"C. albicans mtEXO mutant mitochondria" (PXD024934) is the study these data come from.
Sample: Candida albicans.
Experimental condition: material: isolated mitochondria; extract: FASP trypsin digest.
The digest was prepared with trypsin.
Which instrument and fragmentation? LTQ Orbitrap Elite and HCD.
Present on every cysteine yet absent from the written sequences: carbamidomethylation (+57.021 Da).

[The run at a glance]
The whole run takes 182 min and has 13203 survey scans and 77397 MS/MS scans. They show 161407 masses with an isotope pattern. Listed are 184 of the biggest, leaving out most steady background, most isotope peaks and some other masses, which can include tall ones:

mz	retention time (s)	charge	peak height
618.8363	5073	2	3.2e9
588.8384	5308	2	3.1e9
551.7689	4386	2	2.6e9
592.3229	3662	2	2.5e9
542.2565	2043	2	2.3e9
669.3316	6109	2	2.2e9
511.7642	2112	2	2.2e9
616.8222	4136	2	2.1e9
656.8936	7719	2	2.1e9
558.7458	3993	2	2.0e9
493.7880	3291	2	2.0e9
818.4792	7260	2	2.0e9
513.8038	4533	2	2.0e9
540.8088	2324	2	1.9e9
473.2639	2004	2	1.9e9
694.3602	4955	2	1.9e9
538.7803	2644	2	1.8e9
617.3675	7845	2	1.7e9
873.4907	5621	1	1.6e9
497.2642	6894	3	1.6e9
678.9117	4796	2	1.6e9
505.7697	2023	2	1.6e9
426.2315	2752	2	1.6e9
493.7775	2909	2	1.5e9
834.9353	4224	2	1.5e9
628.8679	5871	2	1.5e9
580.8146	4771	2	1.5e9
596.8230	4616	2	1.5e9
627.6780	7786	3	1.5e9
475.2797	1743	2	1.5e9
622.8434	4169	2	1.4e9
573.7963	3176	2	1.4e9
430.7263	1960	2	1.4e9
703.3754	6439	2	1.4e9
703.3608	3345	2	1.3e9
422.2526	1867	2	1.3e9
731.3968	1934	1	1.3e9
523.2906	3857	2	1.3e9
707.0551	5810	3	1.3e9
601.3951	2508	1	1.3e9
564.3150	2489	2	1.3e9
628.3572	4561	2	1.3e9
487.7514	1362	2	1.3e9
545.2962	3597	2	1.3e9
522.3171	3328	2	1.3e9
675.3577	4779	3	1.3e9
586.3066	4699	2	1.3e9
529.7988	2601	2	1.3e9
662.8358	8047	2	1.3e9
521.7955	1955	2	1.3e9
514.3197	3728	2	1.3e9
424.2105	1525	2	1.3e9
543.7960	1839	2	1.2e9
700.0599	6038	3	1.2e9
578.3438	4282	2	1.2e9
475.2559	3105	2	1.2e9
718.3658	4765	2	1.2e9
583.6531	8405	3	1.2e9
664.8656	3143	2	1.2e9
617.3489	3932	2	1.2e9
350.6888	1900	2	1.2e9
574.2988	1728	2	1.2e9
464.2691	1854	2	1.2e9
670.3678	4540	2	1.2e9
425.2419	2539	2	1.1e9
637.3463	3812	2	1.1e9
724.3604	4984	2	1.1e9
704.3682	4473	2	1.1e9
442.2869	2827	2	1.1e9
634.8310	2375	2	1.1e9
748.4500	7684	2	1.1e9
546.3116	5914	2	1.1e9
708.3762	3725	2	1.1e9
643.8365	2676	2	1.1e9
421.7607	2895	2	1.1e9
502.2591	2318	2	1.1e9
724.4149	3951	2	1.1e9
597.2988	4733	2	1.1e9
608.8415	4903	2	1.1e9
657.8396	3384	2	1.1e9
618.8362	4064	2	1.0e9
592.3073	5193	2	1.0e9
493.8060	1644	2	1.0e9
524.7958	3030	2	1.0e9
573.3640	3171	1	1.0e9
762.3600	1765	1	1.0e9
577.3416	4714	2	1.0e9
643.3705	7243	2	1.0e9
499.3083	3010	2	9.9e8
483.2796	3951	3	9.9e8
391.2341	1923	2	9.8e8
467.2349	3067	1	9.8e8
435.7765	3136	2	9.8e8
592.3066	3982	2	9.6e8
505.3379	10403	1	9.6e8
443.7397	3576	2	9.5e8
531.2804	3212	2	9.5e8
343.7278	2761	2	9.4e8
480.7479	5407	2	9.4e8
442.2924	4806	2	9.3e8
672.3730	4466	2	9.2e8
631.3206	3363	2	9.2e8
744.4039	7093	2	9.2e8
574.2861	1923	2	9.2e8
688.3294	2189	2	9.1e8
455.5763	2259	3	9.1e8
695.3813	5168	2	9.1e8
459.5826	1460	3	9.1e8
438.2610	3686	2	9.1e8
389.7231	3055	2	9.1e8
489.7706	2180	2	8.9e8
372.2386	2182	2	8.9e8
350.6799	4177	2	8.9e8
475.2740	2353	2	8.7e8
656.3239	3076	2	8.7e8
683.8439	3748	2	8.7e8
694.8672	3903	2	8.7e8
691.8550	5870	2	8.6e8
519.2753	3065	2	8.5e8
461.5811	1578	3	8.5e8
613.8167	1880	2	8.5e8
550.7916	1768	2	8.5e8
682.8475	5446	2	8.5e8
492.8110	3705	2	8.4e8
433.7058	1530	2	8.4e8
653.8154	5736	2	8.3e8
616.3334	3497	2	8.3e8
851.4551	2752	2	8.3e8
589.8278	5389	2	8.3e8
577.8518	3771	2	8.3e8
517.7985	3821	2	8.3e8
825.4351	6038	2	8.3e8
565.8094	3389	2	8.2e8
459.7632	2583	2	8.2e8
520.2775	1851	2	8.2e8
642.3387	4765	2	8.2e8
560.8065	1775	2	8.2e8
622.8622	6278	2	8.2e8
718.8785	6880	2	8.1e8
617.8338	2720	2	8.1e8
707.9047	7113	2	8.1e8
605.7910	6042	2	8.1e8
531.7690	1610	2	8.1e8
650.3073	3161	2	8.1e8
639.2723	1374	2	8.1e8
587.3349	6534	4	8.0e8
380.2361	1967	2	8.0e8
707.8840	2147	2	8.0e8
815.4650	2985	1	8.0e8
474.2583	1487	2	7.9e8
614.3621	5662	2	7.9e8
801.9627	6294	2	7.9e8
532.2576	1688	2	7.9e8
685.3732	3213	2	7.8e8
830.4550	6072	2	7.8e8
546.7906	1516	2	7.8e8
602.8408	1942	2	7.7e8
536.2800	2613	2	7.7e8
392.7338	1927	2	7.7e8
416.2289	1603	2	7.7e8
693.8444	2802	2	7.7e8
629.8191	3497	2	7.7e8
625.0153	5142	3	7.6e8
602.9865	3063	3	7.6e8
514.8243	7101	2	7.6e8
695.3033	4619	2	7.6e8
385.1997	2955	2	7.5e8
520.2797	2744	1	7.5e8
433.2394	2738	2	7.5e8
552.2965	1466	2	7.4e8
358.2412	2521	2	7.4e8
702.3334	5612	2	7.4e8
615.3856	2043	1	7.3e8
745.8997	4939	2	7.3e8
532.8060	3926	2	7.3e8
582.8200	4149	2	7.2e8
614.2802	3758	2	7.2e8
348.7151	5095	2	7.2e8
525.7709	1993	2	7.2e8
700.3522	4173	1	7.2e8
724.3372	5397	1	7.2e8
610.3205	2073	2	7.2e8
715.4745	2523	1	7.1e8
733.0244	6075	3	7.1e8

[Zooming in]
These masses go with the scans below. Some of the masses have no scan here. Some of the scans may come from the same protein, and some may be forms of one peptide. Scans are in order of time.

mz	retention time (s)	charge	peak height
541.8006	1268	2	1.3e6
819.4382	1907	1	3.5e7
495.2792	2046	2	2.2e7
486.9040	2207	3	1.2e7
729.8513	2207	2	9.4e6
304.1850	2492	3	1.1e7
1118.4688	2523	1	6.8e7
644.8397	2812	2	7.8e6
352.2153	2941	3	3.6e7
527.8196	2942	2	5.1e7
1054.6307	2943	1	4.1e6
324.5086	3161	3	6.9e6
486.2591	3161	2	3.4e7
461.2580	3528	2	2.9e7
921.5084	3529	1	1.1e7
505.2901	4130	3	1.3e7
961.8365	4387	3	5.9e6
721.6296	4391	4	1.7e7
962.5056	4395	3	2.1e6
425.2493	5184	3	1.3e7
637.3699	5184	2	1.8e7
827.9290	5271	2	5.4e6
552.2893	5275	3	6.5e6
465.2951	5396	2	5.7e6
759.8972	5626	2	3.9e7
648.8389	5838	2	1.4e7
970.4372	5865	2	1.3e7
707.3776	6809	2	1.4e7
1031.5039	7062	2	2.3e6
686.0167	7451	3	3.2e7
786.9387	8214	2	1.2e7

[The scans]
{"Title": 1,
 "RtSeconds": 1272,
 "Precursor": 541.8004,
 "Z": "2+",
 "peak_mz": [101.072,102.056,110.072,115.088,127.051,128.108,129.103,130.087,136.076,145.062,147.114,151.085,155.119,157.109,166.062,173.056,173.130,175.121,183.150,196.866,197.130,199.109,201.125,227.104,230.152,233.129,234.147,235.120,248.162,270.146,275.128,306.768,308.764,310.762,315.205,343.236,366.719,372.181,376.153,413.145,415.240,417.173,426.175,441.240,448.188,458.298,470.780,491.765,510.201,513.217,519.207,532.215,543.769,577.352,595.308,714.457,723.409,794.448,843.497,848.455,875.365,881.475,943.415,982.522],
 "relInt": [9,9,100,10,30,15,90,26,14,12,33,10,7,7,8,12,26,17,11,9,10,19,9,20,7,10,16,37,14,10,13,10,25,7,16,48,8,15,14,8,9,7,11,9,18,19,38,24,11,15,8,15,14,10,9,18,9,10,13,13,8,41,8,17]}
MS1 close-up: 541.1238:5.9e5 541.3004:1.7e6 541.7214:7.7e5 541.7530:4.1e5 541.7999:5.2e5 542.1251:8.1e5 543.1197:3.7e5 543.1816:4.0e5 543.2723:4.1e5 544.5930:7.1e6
Matched peaks: none made
Peptide call: none found

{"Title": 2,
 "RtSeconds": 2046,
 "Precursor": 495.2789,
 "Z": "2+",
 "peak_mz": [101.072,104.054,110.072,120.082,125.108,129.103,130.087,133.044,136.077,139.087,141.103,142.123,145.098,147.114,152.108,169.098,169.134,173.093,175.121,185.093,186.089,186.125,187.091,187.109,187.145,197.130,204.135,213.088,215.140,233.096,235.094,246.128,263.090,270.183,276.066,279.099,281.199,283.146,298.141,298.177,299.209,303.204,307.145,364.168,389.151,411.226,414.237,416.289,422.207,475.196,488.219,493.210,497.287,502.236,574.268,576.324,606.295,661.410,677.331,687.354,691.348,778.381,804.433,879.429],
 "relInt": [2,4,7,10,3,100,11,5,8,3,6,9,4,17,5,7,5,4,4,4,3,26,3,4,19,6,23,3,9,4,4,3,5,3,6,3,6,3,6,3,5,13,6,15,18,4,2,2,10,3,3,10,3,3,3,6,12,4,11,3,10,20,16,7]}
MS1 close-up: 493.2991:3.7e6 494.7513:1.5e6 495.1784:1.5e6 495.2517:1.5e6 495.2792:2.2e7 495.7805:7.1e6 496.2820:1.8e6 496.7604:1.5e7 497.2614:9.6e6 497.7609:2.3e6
Matched peaks:
147.114  y1 +K
204.135  y2 +G
303.204  y3 +V
416.289  y4 +I
576.324  y5 +C
691.348  y6 +D
804.433  y7 +L
186.125  b2 +GK
299.209  b3 +L
414.237  b4 +D
574.268  b5 +C
687.354  b6 +I
129.103  y1-H2O
130.087  y1-NH3
187.109  y2-NH3
169.098  b2-NH3
281.199  b3-H2O
270.183  internal IVG
389.151  internal LDC
488.219  internal DCIV
502.236  internal LDCI
133.044  imm(C(cam))
Peptide call: GKLDCIVGK
Certainty: 0.99

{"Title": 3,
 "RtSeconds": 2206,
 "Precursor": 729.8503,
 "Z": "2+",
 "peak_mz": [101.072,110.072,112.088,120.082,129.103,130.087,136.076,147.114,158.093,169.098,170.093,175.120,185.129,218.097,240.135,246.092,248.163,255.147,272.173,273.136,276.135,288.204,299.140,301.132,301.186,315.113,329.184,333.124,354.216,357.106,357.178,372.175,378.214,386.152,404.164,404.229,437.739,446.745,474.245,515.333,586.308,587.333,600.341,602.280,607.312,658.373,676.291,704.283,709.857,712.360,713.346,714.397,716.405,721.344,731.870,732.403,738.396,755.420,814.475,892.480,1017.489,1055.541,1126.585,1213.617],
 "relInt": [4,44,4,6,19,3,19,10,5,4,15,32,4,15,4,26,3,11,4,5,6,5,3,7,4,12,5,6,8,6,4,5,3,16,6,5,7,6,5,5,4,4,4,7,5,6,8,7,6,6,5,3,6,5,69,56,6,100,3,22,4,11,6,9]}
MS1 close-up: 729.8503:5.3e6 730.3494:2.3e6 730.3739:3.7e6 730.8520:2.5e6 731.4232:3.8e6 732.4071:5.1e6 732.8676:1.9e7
Matched peaks:
175.120  y1 +R
474.245  y4 +NAN
587.333  y5 +I
658.373  y6 +A
755.420  y7 +P
378.214  y7^2+
892.480  y8 +H
446.745  y8^2+
1055.541  y9 +Y
1126.585  y10 +A
1213.617  y11 +S
607.312  y11^2+
246.092  b2 +NM
333.124  b3 +S
404.164  b4 +A
704.283  b6 +YH
158.093  y1-NH3
738.396  y7-NH3
315.113  b3-H2O
386.152  b4-H2O
218.097  a2
676.291  a6
721.344  p-NH3^2+
169.098  internal PA
185.129  internal AI
273.136  internal YH-CO
301.132  internal YH
110.072  imm(H)
112.088  imm(R-NH3)
136.076  imm(Y)
Peptide call: NMSAYHPAINANR
Certainty: 0.99

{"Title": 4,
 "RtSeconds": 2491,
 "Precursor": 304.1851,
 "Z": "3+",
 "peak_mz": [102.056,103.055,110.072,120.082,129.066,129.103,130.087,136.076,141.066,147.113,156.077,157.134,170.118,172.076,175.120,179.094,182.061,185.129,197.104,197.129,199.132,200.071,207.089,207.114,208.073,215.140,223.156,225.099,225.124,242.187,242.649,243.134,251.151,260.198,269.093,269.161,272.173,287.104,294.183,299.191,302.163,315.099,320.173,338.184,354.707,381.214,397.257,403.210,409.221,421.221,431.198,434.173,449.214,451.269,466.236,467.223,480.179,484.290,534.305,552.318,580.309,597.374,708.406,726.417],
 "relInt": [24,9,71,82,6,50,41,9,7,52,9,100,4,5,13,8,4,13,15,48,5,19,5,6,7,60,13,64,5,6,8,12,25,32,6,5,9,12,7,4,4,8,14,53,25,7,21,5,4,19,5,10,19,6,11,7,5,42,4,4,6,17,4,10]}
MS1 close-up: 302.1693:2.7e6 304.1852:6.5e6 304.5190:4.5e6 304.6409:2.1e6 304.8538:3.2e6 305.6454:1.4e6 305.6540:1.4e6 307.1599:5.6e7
Matched peaks:
147.113  y1 +K
260.198  y2 +L
397.257  y3 +H
199.132  y3^2+
484.290  y4 +S
242.649  y4^2+
597.374  y5 +L
299.191  y5^2+
726.417  y6 +E
185.129  b2 +AL
129.103  y1-H2O
130.087  y1-NH3
242.187  y2-H2O
708.406  y6-H2O
354.707  y6-H2O^2+
157.134  a2
320.173  internal LSH-H2O
338.184  internal LSH
451.269  internal LSHL
102.056  imm(E)
110.072  imm(H)
Peptide call: ALELSHLK
Certainty: 0.99

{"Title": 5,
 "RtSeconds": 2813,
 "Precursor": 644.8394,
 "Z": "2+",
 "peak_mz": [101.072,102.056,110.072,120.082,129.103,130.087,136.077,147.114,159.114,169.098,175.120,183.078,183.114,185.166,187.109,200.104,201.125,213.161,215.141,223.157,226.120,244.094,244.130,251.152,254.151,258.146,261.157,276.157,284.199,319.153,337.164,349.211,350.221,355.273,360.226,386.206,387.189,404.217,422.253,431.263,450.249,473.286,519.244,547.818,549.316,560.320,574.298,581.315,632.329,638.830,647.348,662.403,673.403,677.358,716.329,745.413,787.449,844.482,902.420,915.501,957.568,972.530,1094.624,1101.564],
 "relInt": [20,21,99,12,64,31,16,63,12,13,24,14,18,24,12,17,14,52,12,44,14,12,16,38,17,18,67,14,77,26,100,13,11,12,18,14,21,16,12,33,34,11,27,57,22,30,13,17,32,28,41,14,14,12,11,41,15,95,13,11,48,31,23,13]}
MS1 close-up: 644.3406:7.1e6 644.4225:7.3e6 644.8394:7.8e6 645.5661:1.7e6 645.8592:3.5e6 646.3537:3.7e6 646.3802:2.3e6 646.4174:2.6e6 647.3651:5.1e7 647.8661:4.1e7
Matched peaks:
175.120  y1 +R
473.286  y4 +IGQ
560.320  y5 +S
673.403  y6 +L
787.449  y7 +N
915.501  y9 +GA
972.530  y10 +G
1101.564  y11 +E
187.109  b2 +VS
169.098  b2-H2O
159.114  a2
101.072  imm(Q)
102.056  imm(E)
Peptide call: VSEGGANLSIGQR with an M+1 precursor
Certainty: 0.90

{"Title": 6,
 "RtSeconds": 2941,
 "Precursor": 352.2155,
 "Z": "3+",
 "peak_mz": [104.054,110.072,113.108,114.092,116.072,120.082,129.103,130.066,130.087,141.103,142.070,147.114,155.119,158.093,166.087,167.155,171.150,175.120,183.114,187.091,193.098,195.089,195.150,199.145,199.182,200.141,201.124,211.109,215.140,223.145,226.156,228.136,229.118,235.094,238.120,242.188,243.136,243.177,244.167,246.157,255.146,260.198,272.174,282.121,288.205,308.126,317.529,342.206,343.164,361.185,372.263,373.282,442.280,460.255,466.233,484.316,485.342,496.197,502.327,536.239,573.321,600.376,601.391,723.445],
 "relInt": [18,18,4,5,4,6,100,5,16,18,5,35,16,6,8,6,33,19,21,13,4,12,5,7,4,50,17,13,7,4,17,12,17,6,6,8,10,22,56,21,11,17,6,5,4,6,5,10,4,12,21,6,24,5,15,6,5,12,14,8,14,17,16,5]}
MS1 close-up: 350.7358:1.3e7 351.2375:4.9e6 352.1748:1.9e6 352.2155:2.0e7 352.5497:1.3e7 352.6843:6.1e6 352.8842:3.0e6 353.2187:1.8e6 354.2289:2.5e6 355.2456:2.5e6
Matched peaks:
147.114  y1 +K
244.167  y2 +P
372.263  y3 +K
243.177  y4^2+ +I
600.376  y5 +D
228.136  b2 +NI
129.103  y1-H2O
130.087  y1-NH3
226.156  y2-H2O
211.109  b2-NH3
200.141  a2
342.206  internal LDI
343.164  internal NLD
Peptide call: NINLDIKPK
Certainty: 0.99

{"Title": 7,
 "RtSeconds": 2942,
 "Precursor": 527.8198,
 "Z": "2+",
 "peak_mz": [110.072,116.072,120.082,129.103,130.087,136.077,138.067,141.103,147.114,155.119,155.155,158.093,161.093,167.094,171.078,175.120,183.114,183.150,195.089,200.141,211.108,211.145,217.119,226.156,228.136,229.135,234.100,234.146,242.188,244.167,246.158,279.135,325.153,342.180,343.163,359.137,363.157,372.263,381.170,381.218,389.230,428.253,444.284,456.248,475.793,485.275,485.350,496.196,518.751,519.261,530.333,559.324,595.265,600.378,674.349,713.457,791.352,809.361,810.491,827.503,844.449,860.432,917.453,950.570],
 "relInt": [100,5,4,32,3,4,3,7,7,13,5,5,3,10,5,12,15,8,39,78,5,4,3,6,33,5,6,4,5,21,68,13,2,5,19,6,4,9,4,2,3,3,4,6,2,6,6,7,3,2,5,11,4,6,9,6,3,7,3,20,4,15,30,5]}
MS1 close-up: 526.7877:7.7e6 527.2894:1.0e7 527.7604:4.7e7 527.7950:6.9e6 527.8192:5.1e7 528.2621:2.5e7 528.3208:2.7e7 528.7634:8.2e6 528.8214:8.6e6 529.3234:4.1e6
Same neutral mass as scan 6, at another charge and at about the same time. The peaks in common include scan 6's b2, y1, y2, y3 and y5.
Matched peaks:
147.114  y1 +K
244.167  y2 +P
372.263  y3 +K
485.350  y4 +I
600.378  y5 +D
713.457  y6 +L
827.503  y7 +N
228.136  b2 +NI
342.180  b3 +N
129.103  y1-H2O
130.087  y1-NH3
226.156  y2-H2O
211.108  b2-NH3
325.153  b3-NH3
200.141  a2
343.163  internal NLD
456.248  internal INLD
Peptide call: NINLDIKPK
Certainty: 0.99
Further peaks fit a co-eluting peptide: HGWDVVDAR [z=2] - y1 175.120, b2 195.089, y2 246.158, b3 381.170, b4 496.196, y5 559.324, b5 595.265, y6 674.349, b7 809.361, y7 860.432, y8 917.453

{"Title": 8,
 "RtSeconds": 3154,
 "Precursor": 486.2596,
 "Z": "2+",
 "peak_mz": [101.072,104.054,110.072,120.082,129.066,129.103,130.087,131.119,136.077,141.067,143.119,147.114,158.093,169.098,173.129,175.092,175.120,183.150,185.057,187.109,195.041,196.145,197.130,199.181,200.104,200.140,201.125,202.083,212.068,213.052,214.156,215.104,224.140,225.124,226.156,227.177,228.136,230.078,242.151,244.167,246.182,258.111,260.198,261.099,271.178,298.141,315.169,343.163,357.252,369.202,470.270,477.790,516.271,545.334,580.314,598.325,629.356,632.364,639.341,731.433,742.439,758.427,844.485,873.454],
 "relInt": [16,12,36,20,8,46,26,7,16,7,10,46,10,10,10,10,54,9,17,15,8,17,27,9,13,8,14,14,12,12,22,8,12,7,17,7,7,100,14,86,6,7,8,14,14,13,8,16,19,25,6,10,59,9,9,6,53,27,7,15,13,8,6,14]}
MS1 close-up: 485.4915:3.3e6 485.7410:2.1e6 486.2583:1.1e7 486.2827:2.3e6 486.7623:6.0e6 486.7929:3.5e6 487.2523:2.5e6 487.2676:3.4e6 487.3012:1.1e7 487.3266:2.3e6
Matched peaks:
175.120  y1 +R
369.202  y3 +GH
516.271  y4 +F
629.356  y5 +L
742.439  y6 +I
230.078  b2 +DN
343.163  b3 +I
158.093  y1-NH3
212.068  b2-H2O
213.052  b2-NH3
202.083  a2
315.169  a3
110.072  imm(H)
120.082  imm(F)
Peptide call: DNILFGHR
Certainty: 0.99

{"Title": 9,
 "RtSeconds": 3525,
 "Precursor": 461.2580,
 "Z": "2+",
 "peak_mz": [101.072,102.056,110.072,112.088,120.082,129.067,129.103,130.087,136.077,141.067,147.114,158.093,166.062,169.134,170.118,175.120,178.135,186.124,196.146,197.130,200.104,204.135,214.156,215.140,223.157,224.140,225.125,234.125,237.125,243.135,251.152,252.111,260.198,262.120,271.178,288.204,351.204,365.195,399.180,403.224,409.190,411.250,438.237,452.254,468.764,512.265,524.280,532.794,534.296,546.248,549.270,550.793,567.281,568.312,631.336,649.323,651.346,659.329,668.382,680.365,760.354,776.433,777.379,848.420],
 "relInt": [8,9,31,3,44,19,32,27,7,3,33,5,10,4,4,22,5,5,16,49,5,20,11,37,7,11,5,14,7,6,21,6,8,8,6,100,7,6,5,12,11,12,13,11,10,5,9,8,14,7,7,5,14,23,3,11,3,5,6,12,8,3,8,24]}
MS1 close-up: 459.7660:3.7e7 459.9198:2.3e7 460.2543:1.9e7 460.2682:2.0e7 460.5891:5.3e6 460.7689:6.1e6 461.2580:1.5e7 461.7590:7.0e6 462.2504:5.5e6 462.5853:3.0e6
Matched peaks:
147.114  y1 +K
204.135  y2 +G
351.204  y3 +F
438.237  y4 +S
567.281  y5 +E
680.365  y6 +I
129.103  y1-H2O
130.087  y1-NH3
186.124  y2-H2O
549.270  y5-H2O
224.140  b2-H2O
225.125  b2-NH3
101.072  a1
214.156  a2
452.254  p-H2O^2+
102.056  imm(E)
120.082  imm(F)
Peptide call: QLIESFGK
Certainty: 0.99

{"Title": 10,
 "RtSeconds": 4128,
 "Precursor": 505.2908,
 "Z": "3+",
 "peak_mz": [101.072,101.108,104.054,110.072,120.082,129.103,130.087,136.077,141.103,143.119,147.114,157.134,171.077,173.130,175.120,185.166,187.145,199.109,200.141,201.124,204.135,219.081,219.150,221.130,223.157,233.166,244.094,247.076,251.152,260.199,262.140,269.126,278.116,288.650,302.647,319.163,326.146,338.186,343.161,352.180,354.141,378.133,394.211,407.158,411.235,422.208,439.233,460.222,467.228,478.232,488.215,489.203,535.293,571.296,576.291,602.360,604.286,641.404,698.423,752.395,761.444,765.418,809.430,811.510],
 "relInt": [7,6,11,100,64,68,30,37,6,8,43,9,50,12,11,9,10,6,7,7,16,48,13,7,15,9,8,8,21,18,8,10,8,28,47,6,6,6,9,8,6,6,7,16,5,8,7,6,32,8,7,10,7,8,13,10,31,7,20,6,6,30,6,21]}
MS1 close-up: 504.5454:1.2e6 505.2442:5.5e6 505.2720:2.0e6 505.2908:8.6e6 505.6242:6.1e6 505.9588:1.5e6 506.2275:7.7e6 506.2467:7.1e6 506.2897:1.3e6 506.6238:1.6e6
Matched peaks:
147.114  y1 +K
260.199  y2 +L
187.145  y3^2+ +L
641.404  y6 +PNG
698.423  y7 +G
811.510  y8 +L
251.152  b2 +HL
467.228  b4 +TD
604.286  b5 +H
302.647  b5^2+
352.180  b6^2+ +V
571.296  b11^2+
129.103  y1-H2O
130.087  y1-NH3
223.157  a2
439.233  a4
576.291  a5
269.126  internal GPN
326.146  internal GPNG
354.141  internal TDH
101.108  imm(K)
110.072  imm(H)
Peptide call: HLTDHVLGPNGLLK
Certainty: 0.99

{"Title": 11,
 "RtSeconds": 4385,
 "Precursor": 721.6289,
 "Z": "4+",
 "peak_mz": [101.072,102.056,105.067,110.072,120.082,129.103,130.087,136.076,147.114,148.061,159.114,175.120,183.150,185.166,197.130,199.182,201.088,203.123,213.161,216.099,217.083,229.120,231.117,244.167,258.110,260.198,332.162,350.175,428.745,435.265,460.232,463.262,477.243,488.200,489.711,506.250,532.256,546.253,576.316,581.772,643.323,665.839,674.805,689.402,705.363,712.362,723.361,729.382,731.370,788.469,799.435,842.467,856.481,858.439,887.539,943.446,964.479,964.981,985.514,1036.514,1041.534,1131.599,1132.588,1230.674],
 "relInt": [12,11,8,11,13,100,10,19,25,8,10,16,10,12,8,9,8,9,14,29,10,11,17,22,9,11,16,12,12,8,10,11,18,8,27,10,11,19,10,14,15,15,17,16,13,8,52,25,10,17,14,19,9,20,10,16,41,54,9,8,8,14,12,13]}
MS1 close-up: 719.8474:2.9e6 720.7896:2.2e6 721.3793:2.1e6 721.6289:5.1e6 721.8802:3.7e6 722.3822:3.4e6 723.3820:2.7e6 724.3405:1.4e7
Matched peaks:
147.114  y1 +K
260.198  y2 +I
799.435  y7
985.514  y8 +W
858.439  y14^2+
964.479  y16^2+ +PD
643.323  y16^3+
729.382  b7
842.467  b8 +I
129.103  y1-H2O
130.087  y1-NH3
712.362  b7-NH3
506.250  internal PDHR
101.072  imm(Q)
102.056  imm(E)
110.072  imm(H)
964.981  y16^2+ isotope
Peptide call: LKSEAAEIIPDHRPPQDWPQQGEIK with an M+1 precursor
Certainty: 0.90

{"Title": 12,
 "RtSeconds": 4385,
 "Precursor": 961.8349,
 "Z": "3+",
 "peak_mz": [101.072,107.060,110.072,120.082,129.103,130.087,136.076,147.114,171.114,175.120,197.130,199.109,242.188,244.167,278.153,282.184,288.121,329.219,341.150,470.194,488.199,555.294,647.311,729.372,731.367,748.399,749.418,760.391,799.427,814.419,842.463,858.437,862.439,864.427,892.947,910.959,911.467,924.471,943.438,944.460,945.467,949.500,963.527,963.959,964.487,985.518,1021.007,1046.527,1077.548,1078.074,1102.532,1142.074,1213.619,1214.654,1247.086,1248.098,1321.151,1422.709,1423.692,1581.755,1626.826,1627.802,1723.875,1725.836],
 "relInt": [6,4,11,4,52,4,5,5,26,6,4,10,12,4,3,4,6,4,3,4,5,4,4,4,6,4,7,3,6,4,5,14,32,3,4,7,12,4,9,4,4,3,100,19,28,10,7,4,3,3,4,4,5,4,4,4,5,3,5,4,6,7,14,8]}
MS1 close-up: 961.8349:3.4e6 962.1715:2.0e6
Matched peaks:
147.114  y1 +K
799.427  y7
985.518  y8 +W
1422.709  y12
858.437  y14^2+ +HR
964.487  y16^2+ +PD
1021.007  y17^2+ +I
1077.548  y18^2+ +I
1142.074  y19^2+ +E
1321.151  y23^2+
242.188  b2 +LK
329.219  b3 +S
729.372  b7
842.463  b8 +I
949.500  b17^2+
129.103  y1-H2O
130.087  y1-NH3
288.121  internal SEA
101.072  imm(Q)
110.072  imm(H)
Peptide call: LKSEAAEIIPDHRPPQDWPQQGEIK with an M+1 precursor
Certainty: 0.90

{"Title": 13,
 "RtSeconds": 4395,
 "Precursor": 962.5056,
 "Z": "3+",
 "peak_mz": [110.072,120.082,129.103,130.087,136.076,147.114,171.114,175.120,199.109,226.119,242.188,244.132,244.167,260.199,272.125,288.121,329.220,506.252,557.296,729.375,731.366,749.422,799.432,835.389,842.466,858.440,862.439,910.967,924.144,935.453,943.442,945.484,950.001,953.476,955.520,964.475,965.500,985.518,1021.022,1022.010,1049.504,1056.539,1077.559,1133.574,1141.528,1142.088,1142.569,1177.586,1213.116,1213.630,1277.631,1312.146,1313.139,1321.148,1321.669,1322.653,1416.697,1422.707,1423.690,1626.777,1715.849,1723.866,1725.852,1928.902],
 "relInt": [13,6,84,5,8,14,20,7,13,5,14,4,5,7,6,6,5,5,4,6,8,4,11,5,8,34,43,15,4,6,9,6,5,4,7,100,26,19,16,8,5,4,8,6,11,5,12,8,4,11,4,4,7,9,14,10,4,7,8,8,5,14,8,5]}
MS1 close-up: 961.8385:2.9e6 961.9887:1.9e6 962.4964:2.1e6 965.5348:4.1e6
Matched peaks:
147.114  y1 +K
260.199  y2 +I
799.432  y7
985.518  y8 +W
1422.707  y12
1715.849  y14 +HR
858.440  y14^2+
964.475  y16^2+ +PD
1021.022  y17^2+ +I
1077.559  y18^2+ +I
1142.088  y19^2+ +E
1177.586  y20^2+ +A
1213.116  y21^2+ +A
1277.631  y22^2+ +E
1321.148  y23^2+ +S
242.188  b2 +LK
329.220  b3 +S
729.375  b7
842.466  b8 +I
1312.146  b23^2+
129.103  y1-H2O
130.087  y1-NH3
557.296  y5-NH3
1133.574  y19-NH3^2+
226.119  internal PQ
272.125  internal EAA
288.121  internal SEA
506.252  internal PDHR
110.072  imm(H)
Peptide call: LKSEAAEIIPDHRPPQDWPQQGEIK with an M+3 precursor
Certainty: 0.99

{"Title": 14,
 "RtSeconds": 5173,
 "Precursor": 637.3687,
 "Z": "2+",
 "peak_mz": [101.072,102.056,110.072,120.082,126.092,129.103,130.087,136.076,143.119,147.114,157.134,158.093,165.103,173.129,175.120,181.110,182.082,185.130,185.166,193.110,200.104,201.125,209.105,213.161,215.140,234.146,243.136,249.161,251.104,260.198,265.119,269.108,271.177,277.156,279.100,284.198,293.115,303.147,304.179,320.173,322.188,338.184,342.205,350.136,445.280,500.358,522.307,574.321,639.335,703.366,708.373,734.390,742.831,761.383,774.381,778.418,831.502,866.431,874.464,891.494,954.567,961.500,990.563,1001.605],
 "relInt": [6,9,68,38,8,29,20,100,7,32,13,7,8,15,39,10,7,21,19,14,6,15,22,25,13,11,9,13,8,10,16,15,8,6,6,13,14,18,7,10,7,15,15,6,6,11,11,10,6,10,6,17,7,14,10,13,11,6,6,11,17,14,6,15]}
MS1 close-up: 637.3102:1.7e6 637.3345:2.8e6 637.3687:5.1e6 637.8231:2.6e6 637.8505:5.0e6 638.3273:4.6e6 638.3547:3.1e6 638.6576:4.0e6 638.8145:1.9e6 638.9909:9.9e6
Matched peaks:
175.120  y1 +R
500.358  y4 +LVL
954.567  y8
320.173  b2 +YR
774.381  b6
158.093  y1-NH3
271.177  y2-NH3
303.147  b2-NH3
342.205  internal LDL
102.056  imm(E)
136.076  imm(Y)
Peptide call: YRPELDLVLR
Certainty: 0.90

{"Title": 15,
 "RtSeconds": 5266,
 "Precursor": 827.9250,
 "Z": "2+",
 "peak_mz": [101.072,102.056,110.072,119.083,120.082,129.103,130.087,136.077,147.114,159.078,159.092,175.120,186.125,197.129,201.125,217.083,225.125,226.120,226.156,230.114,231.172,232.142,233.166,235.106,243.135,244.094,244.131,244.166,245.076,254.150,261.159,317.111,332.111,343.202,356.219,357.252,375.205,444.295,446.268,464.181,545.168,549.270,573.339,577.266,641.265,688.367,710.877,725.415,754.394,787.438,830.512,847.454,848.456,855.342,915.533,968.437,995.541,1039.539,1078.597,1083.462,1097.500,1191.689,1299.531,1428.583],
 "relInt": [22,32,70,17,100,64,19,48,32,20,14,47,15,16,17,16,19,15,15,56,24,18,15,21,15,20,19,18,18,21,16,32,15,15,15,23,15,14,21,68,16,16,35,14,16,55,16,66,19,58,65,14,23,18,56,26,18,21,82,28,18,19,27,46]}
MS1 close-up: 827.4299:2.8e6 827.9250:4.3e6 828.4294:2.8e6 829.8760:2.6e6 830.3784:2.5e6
Matched peaks:
175.120  y1 +R
232.142  y2 +G
444.295  y4 +VI
573.339  y5 +E
688.367  y6 +D
787.438  y7 +V
915.533  y8 +K
1078.597  y9 +Y
1191.689  y10 +I
710.877  y12^2+ +ND
754.394  y13^2+ +S
235.106  b2 +FS
464.181  b4 +ND
577.266  b5 +I
549.270  a5
317.111  internal SND
343.202  internal KVD
102.056  imm(E)
120.082  imm(F)
136.077  imm(Y)
Peptide call: FSNDIYKVDEVIGR
Certainty: 0.90

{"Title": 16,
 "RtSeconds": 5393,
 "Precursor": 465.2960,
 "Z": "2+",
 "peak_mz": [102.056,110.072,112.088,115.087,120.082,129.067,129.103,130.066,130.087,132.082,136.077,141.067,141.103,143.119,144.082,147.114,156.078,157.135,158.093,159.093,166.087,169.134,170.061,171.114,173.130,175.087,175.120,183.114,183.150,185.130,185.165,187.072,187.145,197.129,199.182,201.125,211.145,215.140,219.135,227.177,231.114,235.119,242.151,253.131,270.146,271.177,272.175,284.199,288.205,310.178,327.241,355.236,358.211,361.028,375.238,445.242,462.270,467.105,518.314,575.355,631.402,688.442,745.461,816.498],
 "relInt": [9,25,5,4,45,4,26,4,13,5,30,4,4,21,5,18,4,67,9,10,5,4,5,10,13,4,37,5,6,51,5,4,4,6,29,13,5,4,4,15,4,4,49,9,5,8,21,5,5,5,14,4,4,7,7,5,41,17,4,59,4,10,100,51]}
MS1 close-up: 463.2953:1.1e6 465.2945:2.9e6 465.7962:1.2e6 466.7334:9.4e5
Matched peaks:
175.120  y1 +R
288.205  y2 +L
375.238  y3 +S
462.270  y4 +S
575.355  y5 +L
688.442  y6 +L
745.461  y7 +G
816.498  y8 +A
185.130  b2 +LA
242.151  b3 +G
355.236  b4 +L
158.093  y1-NH3
271.177  y2-NH3
358.211  y3-NH3
445.242  y4-NH3
157.135  a2
327.241  a4
129.067  internal AG
143.119  internal GL-CO
171.114  internal GL
173.130  internal LS-CO
183.114  internal LS-H2O
199.182  internal LL-CO
201.125  internal LS
227.177  internal LL
284.199  internal GLL
112.088  imm(R-NH3)
Peptide call: LAGLLSSLR
Certainty: 0.99

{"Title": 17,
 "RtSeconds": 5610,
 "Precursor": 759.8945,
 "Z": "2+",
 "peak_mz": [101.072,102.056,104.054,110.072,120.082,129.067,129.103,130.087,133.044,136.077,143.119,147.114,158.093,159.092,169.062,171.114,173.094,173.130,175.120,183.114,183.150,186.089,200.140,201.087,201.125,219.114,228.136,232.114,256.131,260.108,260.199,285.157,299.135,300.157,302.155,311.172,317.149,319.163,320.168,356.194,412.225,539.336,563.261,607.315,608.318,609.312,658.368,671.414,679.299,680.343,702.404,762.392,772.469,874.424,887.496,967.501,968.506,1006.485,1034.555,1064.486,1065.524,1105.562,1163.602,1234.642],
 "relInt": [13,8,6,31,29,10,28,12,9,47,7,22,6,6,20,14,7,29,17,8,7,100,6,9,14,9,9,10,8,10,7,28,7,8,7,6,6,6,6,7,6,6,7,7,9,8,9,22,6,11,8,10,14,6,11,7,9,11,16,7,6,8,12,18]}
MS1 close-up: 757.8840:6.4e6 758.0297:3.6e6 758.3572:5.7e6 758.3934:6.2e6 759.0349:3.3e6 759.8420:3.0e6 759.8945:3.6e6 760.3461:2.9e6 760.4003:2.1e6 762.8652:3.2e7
Matched peaks:
147.114  y1 +K
260.199  y2 +L
671.414  y6
772.469  y7 +T
887.496  y8 +D
1034.555  y9 +F
1163.602  y10 +E
1234.642  y11 +A
186.089  b2 +GQ
285.157  b3 +V
356.194  b4 +A
129.103  y1-H2O
130.087  y1-NH3
609.312  y11-NH3^2+
169.062  b2-NH3
158.093  a2
299.135  internal PSN
300.157  internal VAE
412.225  internal PSNL
101.072  imm(Q)
102.056  imm(E)
120.082  imm(F)
Peptide call: GQVAEFDTPSNLLK
Certainty: 0.99

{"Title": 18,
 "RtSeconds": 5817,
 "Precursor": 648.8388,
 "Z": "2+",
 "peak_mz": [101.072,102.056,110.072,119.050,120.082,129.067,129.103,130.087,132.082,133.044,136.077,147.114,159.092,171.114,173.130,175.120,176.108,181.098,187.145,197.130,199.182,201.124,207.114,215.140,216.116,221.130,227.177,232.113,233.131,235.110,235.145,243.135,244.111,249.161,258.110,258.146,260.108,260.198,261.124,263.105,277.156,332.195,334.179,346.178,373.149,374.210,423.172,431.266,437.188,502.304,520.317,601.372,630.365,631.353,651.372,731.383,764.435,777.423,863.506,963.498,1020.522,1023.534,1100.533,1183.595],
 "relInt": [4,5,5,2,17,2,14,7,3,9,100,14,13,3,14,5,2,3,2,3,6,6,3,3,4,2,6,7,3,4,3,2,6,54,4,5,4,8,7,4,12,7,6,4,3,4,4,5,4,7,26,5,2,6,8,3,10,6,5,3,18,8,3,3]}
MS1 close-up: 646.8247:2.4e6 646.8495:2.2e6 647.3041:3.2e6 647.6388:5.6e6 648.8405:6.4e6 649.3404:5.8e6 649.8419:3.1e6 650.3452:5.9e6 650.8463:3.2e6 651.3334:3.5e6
Matched peaks:
147.114  y1 +K
260.198  y2 +L
520.317  y4 +PY
777.423  y6 +EQ
963.498  y7 +W
1020.522  y8 +G
1183.595  y9 +Y
277.156  b2 +LY
334.179  b3 +G
129.103  y1-H2O
130.087  y1-NH3
502.304  y4-H2O
631.353  y5-NH3
249.161  a2
216.116  internal GW-CO
233.131  internal PY-CO
244.111  internal GW
258.110  internal EQ
261.124  internal PY
374.210  internal PYL
101.072  imm(Q)
102.056  imm(E)
136.077  imm(Y)
159.092  imm(W)
Peptide call: LYGWEQPYLK
Certainty: 0.99

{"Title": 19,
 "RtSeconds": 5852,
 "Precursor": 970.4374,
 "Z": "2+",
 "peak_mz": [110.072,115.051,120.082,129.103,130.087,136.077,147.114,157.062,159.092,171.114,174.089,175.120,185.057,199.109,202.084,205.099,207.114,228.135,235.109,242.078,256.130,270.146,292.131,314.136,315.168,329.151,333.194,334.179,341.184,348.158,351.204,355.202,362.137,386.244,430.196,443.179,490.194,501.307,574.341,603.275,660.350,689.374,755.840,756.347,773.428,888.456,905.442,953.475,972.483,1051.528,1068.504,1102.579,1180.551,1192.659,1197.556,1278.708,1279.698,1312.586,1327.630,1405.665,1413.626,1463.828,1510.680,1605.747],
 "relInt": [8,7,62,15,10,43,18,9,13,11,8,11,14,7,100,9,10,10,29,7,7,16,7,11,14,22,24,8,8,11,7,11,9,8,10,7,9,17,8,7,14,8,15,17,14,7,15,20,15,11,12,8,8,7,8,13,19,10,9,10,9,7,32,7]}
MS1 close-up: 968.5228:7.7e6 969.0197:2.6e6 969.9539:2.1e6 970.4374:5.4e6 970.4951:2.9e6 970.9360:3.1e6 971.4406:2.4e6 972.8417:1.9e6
Matched peaks:
147.114  y1 +K
333.194  y2 +W
574.341  y4 +QI
689.374  y5 +D
905.442  y7 +TD
1068.504  y8 +Y
1197.556  y9 +E
1312.586  y10 +D
1413.626  y11 +T
1510.680  y12 +P
755.840  y12^2+
202.084  b2 +SN
315.168  b3 +L
430.196  b4 +D
129.103  y1-H2O
130.087  y1-NH3
185.057  b2-NH3
174.089  a2
171.114  internal PT-CO
199.109  internal PT
228.135  internal NL
314.136  internal DPT
443.179  internal PTDE
136.077  imm(Y)
159.092  imm(W)
756.347  y12^2+ isotope
Peptide call: SNLDPTDEYTDDQIWK
Certainty: 0.99

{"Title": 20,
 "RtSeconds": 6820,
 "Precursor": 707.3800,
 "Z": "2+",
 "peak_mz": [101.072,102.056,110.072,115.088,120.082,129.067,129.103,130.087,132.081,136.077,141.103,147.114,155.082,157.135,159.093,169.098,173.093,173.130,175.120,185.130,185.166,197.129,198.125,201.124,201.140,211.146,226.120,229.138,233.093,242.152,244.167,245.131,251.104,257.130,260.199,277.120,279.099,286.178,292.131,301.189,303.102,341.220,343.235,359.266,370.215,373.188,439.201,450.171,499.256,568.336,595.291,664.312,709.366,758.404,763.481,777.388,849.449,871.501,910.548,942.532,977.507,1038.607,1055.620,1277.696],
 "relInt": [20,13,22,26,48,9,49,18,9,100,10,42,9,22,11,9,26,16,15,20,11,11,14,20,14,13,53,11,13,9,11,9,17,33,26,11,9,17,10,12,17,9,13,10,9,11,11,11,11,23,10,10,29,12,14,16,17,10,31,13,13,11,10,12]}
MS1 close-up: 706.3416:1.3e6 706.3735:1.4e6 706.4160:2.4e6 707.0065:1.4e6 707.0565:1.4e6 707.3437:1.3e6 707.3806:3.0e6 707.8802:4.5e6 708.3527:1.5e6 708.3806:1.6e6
Matched peaks:
147.114  y1 +K
260.199  y2 +L
359.266  y3 +V
763.481  y6 +YQI
910.548  y7 +F
1038.607  y8 +Q
568.336  y9^2+ +P
279.099  b2 +YD
129.103  y1-H2O
130.087  y1-NH3
251.104  a2
341.220  internal QIV
373.188  internal PQF
439.201  internal QFY
664.312  internal PQFYQ
101.072  imm(Q)
120.082  imm(F)
136.077  imm(Y)
Peptide call: YDPQFYQIVLK
Certainty: 0.99

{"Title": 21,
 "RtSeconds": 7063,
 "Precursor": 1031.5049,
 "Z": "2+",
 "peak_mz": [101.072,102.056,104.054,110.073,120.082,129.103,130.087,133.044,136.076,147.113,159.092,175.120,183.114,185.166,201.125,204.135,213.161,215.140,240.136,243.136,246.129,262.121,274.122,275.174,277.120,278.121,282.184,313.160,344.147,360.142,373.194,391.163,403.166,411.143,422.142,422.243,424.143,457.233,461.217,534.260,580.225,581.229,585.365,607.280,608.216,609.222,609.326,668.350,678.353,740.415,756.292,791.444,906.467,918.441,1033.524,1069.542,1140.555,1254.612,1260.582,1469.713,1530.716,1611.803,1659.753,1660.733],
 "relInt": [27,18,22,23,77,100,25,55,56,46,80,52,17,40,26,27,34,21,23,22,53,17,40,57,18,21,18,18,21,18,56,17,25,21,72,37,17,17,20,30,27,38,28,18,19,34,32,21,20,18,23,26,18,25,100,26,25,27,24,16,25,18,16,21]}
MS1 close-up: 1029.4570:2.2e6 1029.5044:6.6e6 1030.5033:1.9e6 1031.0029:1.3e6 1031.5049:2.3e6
Matched peaks:
147.113  y1 +K
668.350  y5
918.441  y7 +SY
1260.582  y10 +NLD
213.161  b2 +VI
373.194  b3 +C
129.103  y1-H2O
130.087  y1-NH3
185.166  a2
102.056  imm(E)
104.054  imm(M)
133.044  imm(C(cam))
136.076  imm(Y)
Peptide call: VICLENANLDSYNYMIK with an M+2 precursor
Certainty: 0.80

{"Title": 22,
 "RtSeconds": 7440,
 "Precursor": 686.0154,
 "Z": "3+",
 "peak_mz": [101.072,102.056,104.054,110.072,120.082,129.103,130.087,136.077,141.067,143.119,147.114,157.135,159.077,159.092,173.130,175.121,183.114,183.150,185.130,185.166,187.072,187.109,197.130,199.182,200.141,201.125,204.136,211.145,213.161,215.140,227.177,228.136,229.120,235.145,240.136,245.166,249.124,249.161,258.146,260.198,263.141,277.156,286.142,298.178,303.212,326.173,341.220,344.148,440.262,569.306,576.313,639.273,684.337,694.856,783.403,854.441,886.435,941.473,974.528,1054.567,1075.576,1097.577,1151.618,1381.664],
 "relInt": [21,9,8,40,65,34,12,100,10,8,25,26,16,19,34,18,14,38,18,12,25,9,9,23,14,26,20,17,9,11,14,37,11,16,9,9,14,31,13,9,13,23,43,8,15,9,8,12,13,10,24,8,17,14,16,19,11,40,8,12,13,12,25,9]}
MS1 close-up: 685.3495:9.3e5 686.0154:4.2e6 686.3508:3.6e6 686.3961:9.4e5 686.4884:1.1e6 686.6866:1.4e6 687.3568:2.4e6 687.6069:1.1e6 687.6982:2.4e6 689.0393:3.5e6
Matched peaks:
147.114  y1 +K
204.136  y2 +G
440.262  y4 +HV
569.306  y5 +E
684.337  y6 +D
783.403  y7 +V
854.441  y8 +A
941.473  y9 +S
1054.567  y10 +L
1151.618  y11 +P
576.313  y11^2+
1381.664  y13 +DD
187.072  b2 +AD
286.142  b3 +V
129.103  y1-H2O
130.087  y1-NH3
187.109  y2-NH3
159.077  a2
258.146  a3
298.178  internal PLS
326.173  internal DPL
344.148  internal LDD
102.056  imm(E)
110.072  imm(H)
136.077  imm(Y)
Peptide call: ADVYLLDDPLSAVDEHVGK
Certainty: 0.99

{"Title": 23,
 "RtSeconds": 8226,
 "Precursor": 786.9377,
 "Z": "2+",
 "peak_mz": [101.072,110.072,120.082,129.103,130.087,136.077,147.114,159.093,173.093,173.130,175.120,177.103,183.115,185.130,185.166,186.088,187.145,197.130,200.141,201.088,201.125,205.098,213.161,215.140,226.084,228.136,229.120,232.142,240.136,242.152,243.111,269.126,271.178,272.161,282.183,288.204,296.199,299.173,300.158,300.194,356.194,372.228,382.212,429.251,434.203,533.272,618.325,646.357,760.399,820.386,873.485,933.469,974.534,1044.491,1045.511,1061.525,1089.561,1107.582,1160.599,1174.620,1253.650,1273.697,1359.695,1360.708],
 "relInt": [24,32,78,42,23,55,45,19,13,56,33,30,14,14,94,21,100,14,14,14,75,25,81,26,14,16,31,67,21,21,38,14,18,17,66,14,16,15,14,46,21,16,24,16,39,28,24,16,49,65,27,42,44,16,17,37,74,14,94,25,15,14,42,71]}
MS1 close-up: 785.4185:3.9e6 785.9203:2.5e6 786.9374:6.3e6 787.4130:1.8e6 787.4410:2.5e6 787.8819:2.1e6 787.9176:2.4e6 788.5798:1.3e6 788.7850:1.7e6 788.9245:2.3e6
Matched peaks:
175.120  y1 +R
232.142  y2 +G
434.203  y4 +SD
533.272  y5 +V
646.357  y6 +L
760.399  y7 +N
873.485  y8 +L
974.534  y9 +T
1089.561  y10 +D
1160.599  y11 +A
1360.708  y13 +SI
213.161  b2 +VL
300.194  b3 +S
282.183  b3-H2O
185.166  a2
300.158  internal IAD
Peptide call: VLSIADTLNLVSDGR
Certainty: 0.99
Further peaks fit a co-eluting peptide: TIGGALQISDNSELR [z=2] - b2 215.140, b3 272.161, y2 288.204, y5 618.325, y7 820.386, y8 933.469, y9 1061.525, y10 1174.620, y13 1359.695

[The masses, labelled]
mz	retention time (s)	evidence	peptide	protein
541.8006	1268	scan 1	unknown	-
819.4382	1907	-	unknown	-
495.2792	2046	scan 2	GKLDCIVGK	YCF1
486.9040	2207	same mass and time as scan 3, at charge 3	NMSAYHPAINANR	YCF1
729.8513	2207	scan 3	NMSAYHPAINANR	YCF1
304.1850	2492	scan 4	ALELSHLK	YCF1
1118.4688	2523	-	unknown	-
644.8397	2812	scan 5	VSEGGANLSIGQR with an M+1 precursor	YCF1
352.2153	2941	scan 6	NINLDIKPK	YCF1
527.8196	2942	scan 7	NINLDIKPK	YCF1
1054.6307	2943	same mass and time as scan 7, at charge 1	NINLDIKPK	YCF1
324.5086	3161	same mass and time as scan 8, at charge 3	DNILFGHR	YCF1
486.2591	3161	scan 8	DNILFGHR	YCF1
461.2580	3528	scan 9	QLIESFGK	YCF1
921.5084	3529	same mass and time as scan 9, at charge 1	QLIESFGK	YCF1
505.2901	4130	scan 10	HLTDHVLGPNGLLK	YCF1
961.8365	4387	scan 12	LKSEAAEIIPDHRPPQDWPQQGEIK with an M+1 precursor	YCF1
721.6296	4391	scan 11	LKSEAAEIIPDHRPPQDWPQQGEIK with an M+1 precursor	YCF1
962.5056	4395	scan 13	LKSEAAEIIPDHRPPQDWPQQGEIK with an M+3 precursor	YCF1
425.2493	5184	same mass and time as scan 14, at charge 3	YRPELDLVLR	YCF1
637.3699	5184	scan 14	YRPELDLVLR	YCF1
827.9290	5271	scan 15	FSNDIYKVDEVIGR	YCF1
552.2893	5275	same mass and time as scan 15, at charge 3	FSNDIYKVDEVIGR	YCF1
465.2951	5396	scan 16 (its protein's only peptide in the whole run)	LAGLLSSLR	Uncharacterized protein (A0A1D8PKK4) (rests on one peptide)
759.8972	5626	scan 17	GQVAEFDTPSNLLK	YCF1
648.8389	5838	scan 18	LYGWEQPYLK	YCF1
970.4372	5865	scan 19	SNLDPTDEYTDDQIWK	YCF1
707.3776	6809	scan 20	YDPQFYQIVLK	YCF1
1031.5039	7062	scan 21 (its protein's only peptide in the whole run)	VICLENANLDSYNYMIK with an M+2 precursor (uncertain)	Uncharacterized protein (A0A1D8PKK4), if the peptide is right (rests on one peptide)
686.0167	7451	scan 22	ADVYLLDDPLSAVDEHVGK	YCF1
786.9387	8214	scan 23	VLSIADTLNLVSDGR	YCF1

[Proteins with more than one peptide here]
- Scans 2, 3, 4, 5, 6, 7, 8, 9, 10, 11, 12, 13, 14, 15, 17, 18, 19, 20, 22 and 23: 17 peptides of ATP-binding cassette glutathione S-conjugate transporter (YCF1, A0A1D8PR42). These scans cover residues 526-535, 685-693, 738-756, 800-832, 845-859, 879-886, 1091-1104, 1200-1212, 1287-1311, 1319-1337, 1403-1426, 1458-1470 and 1540-1553 of its 1579 residues.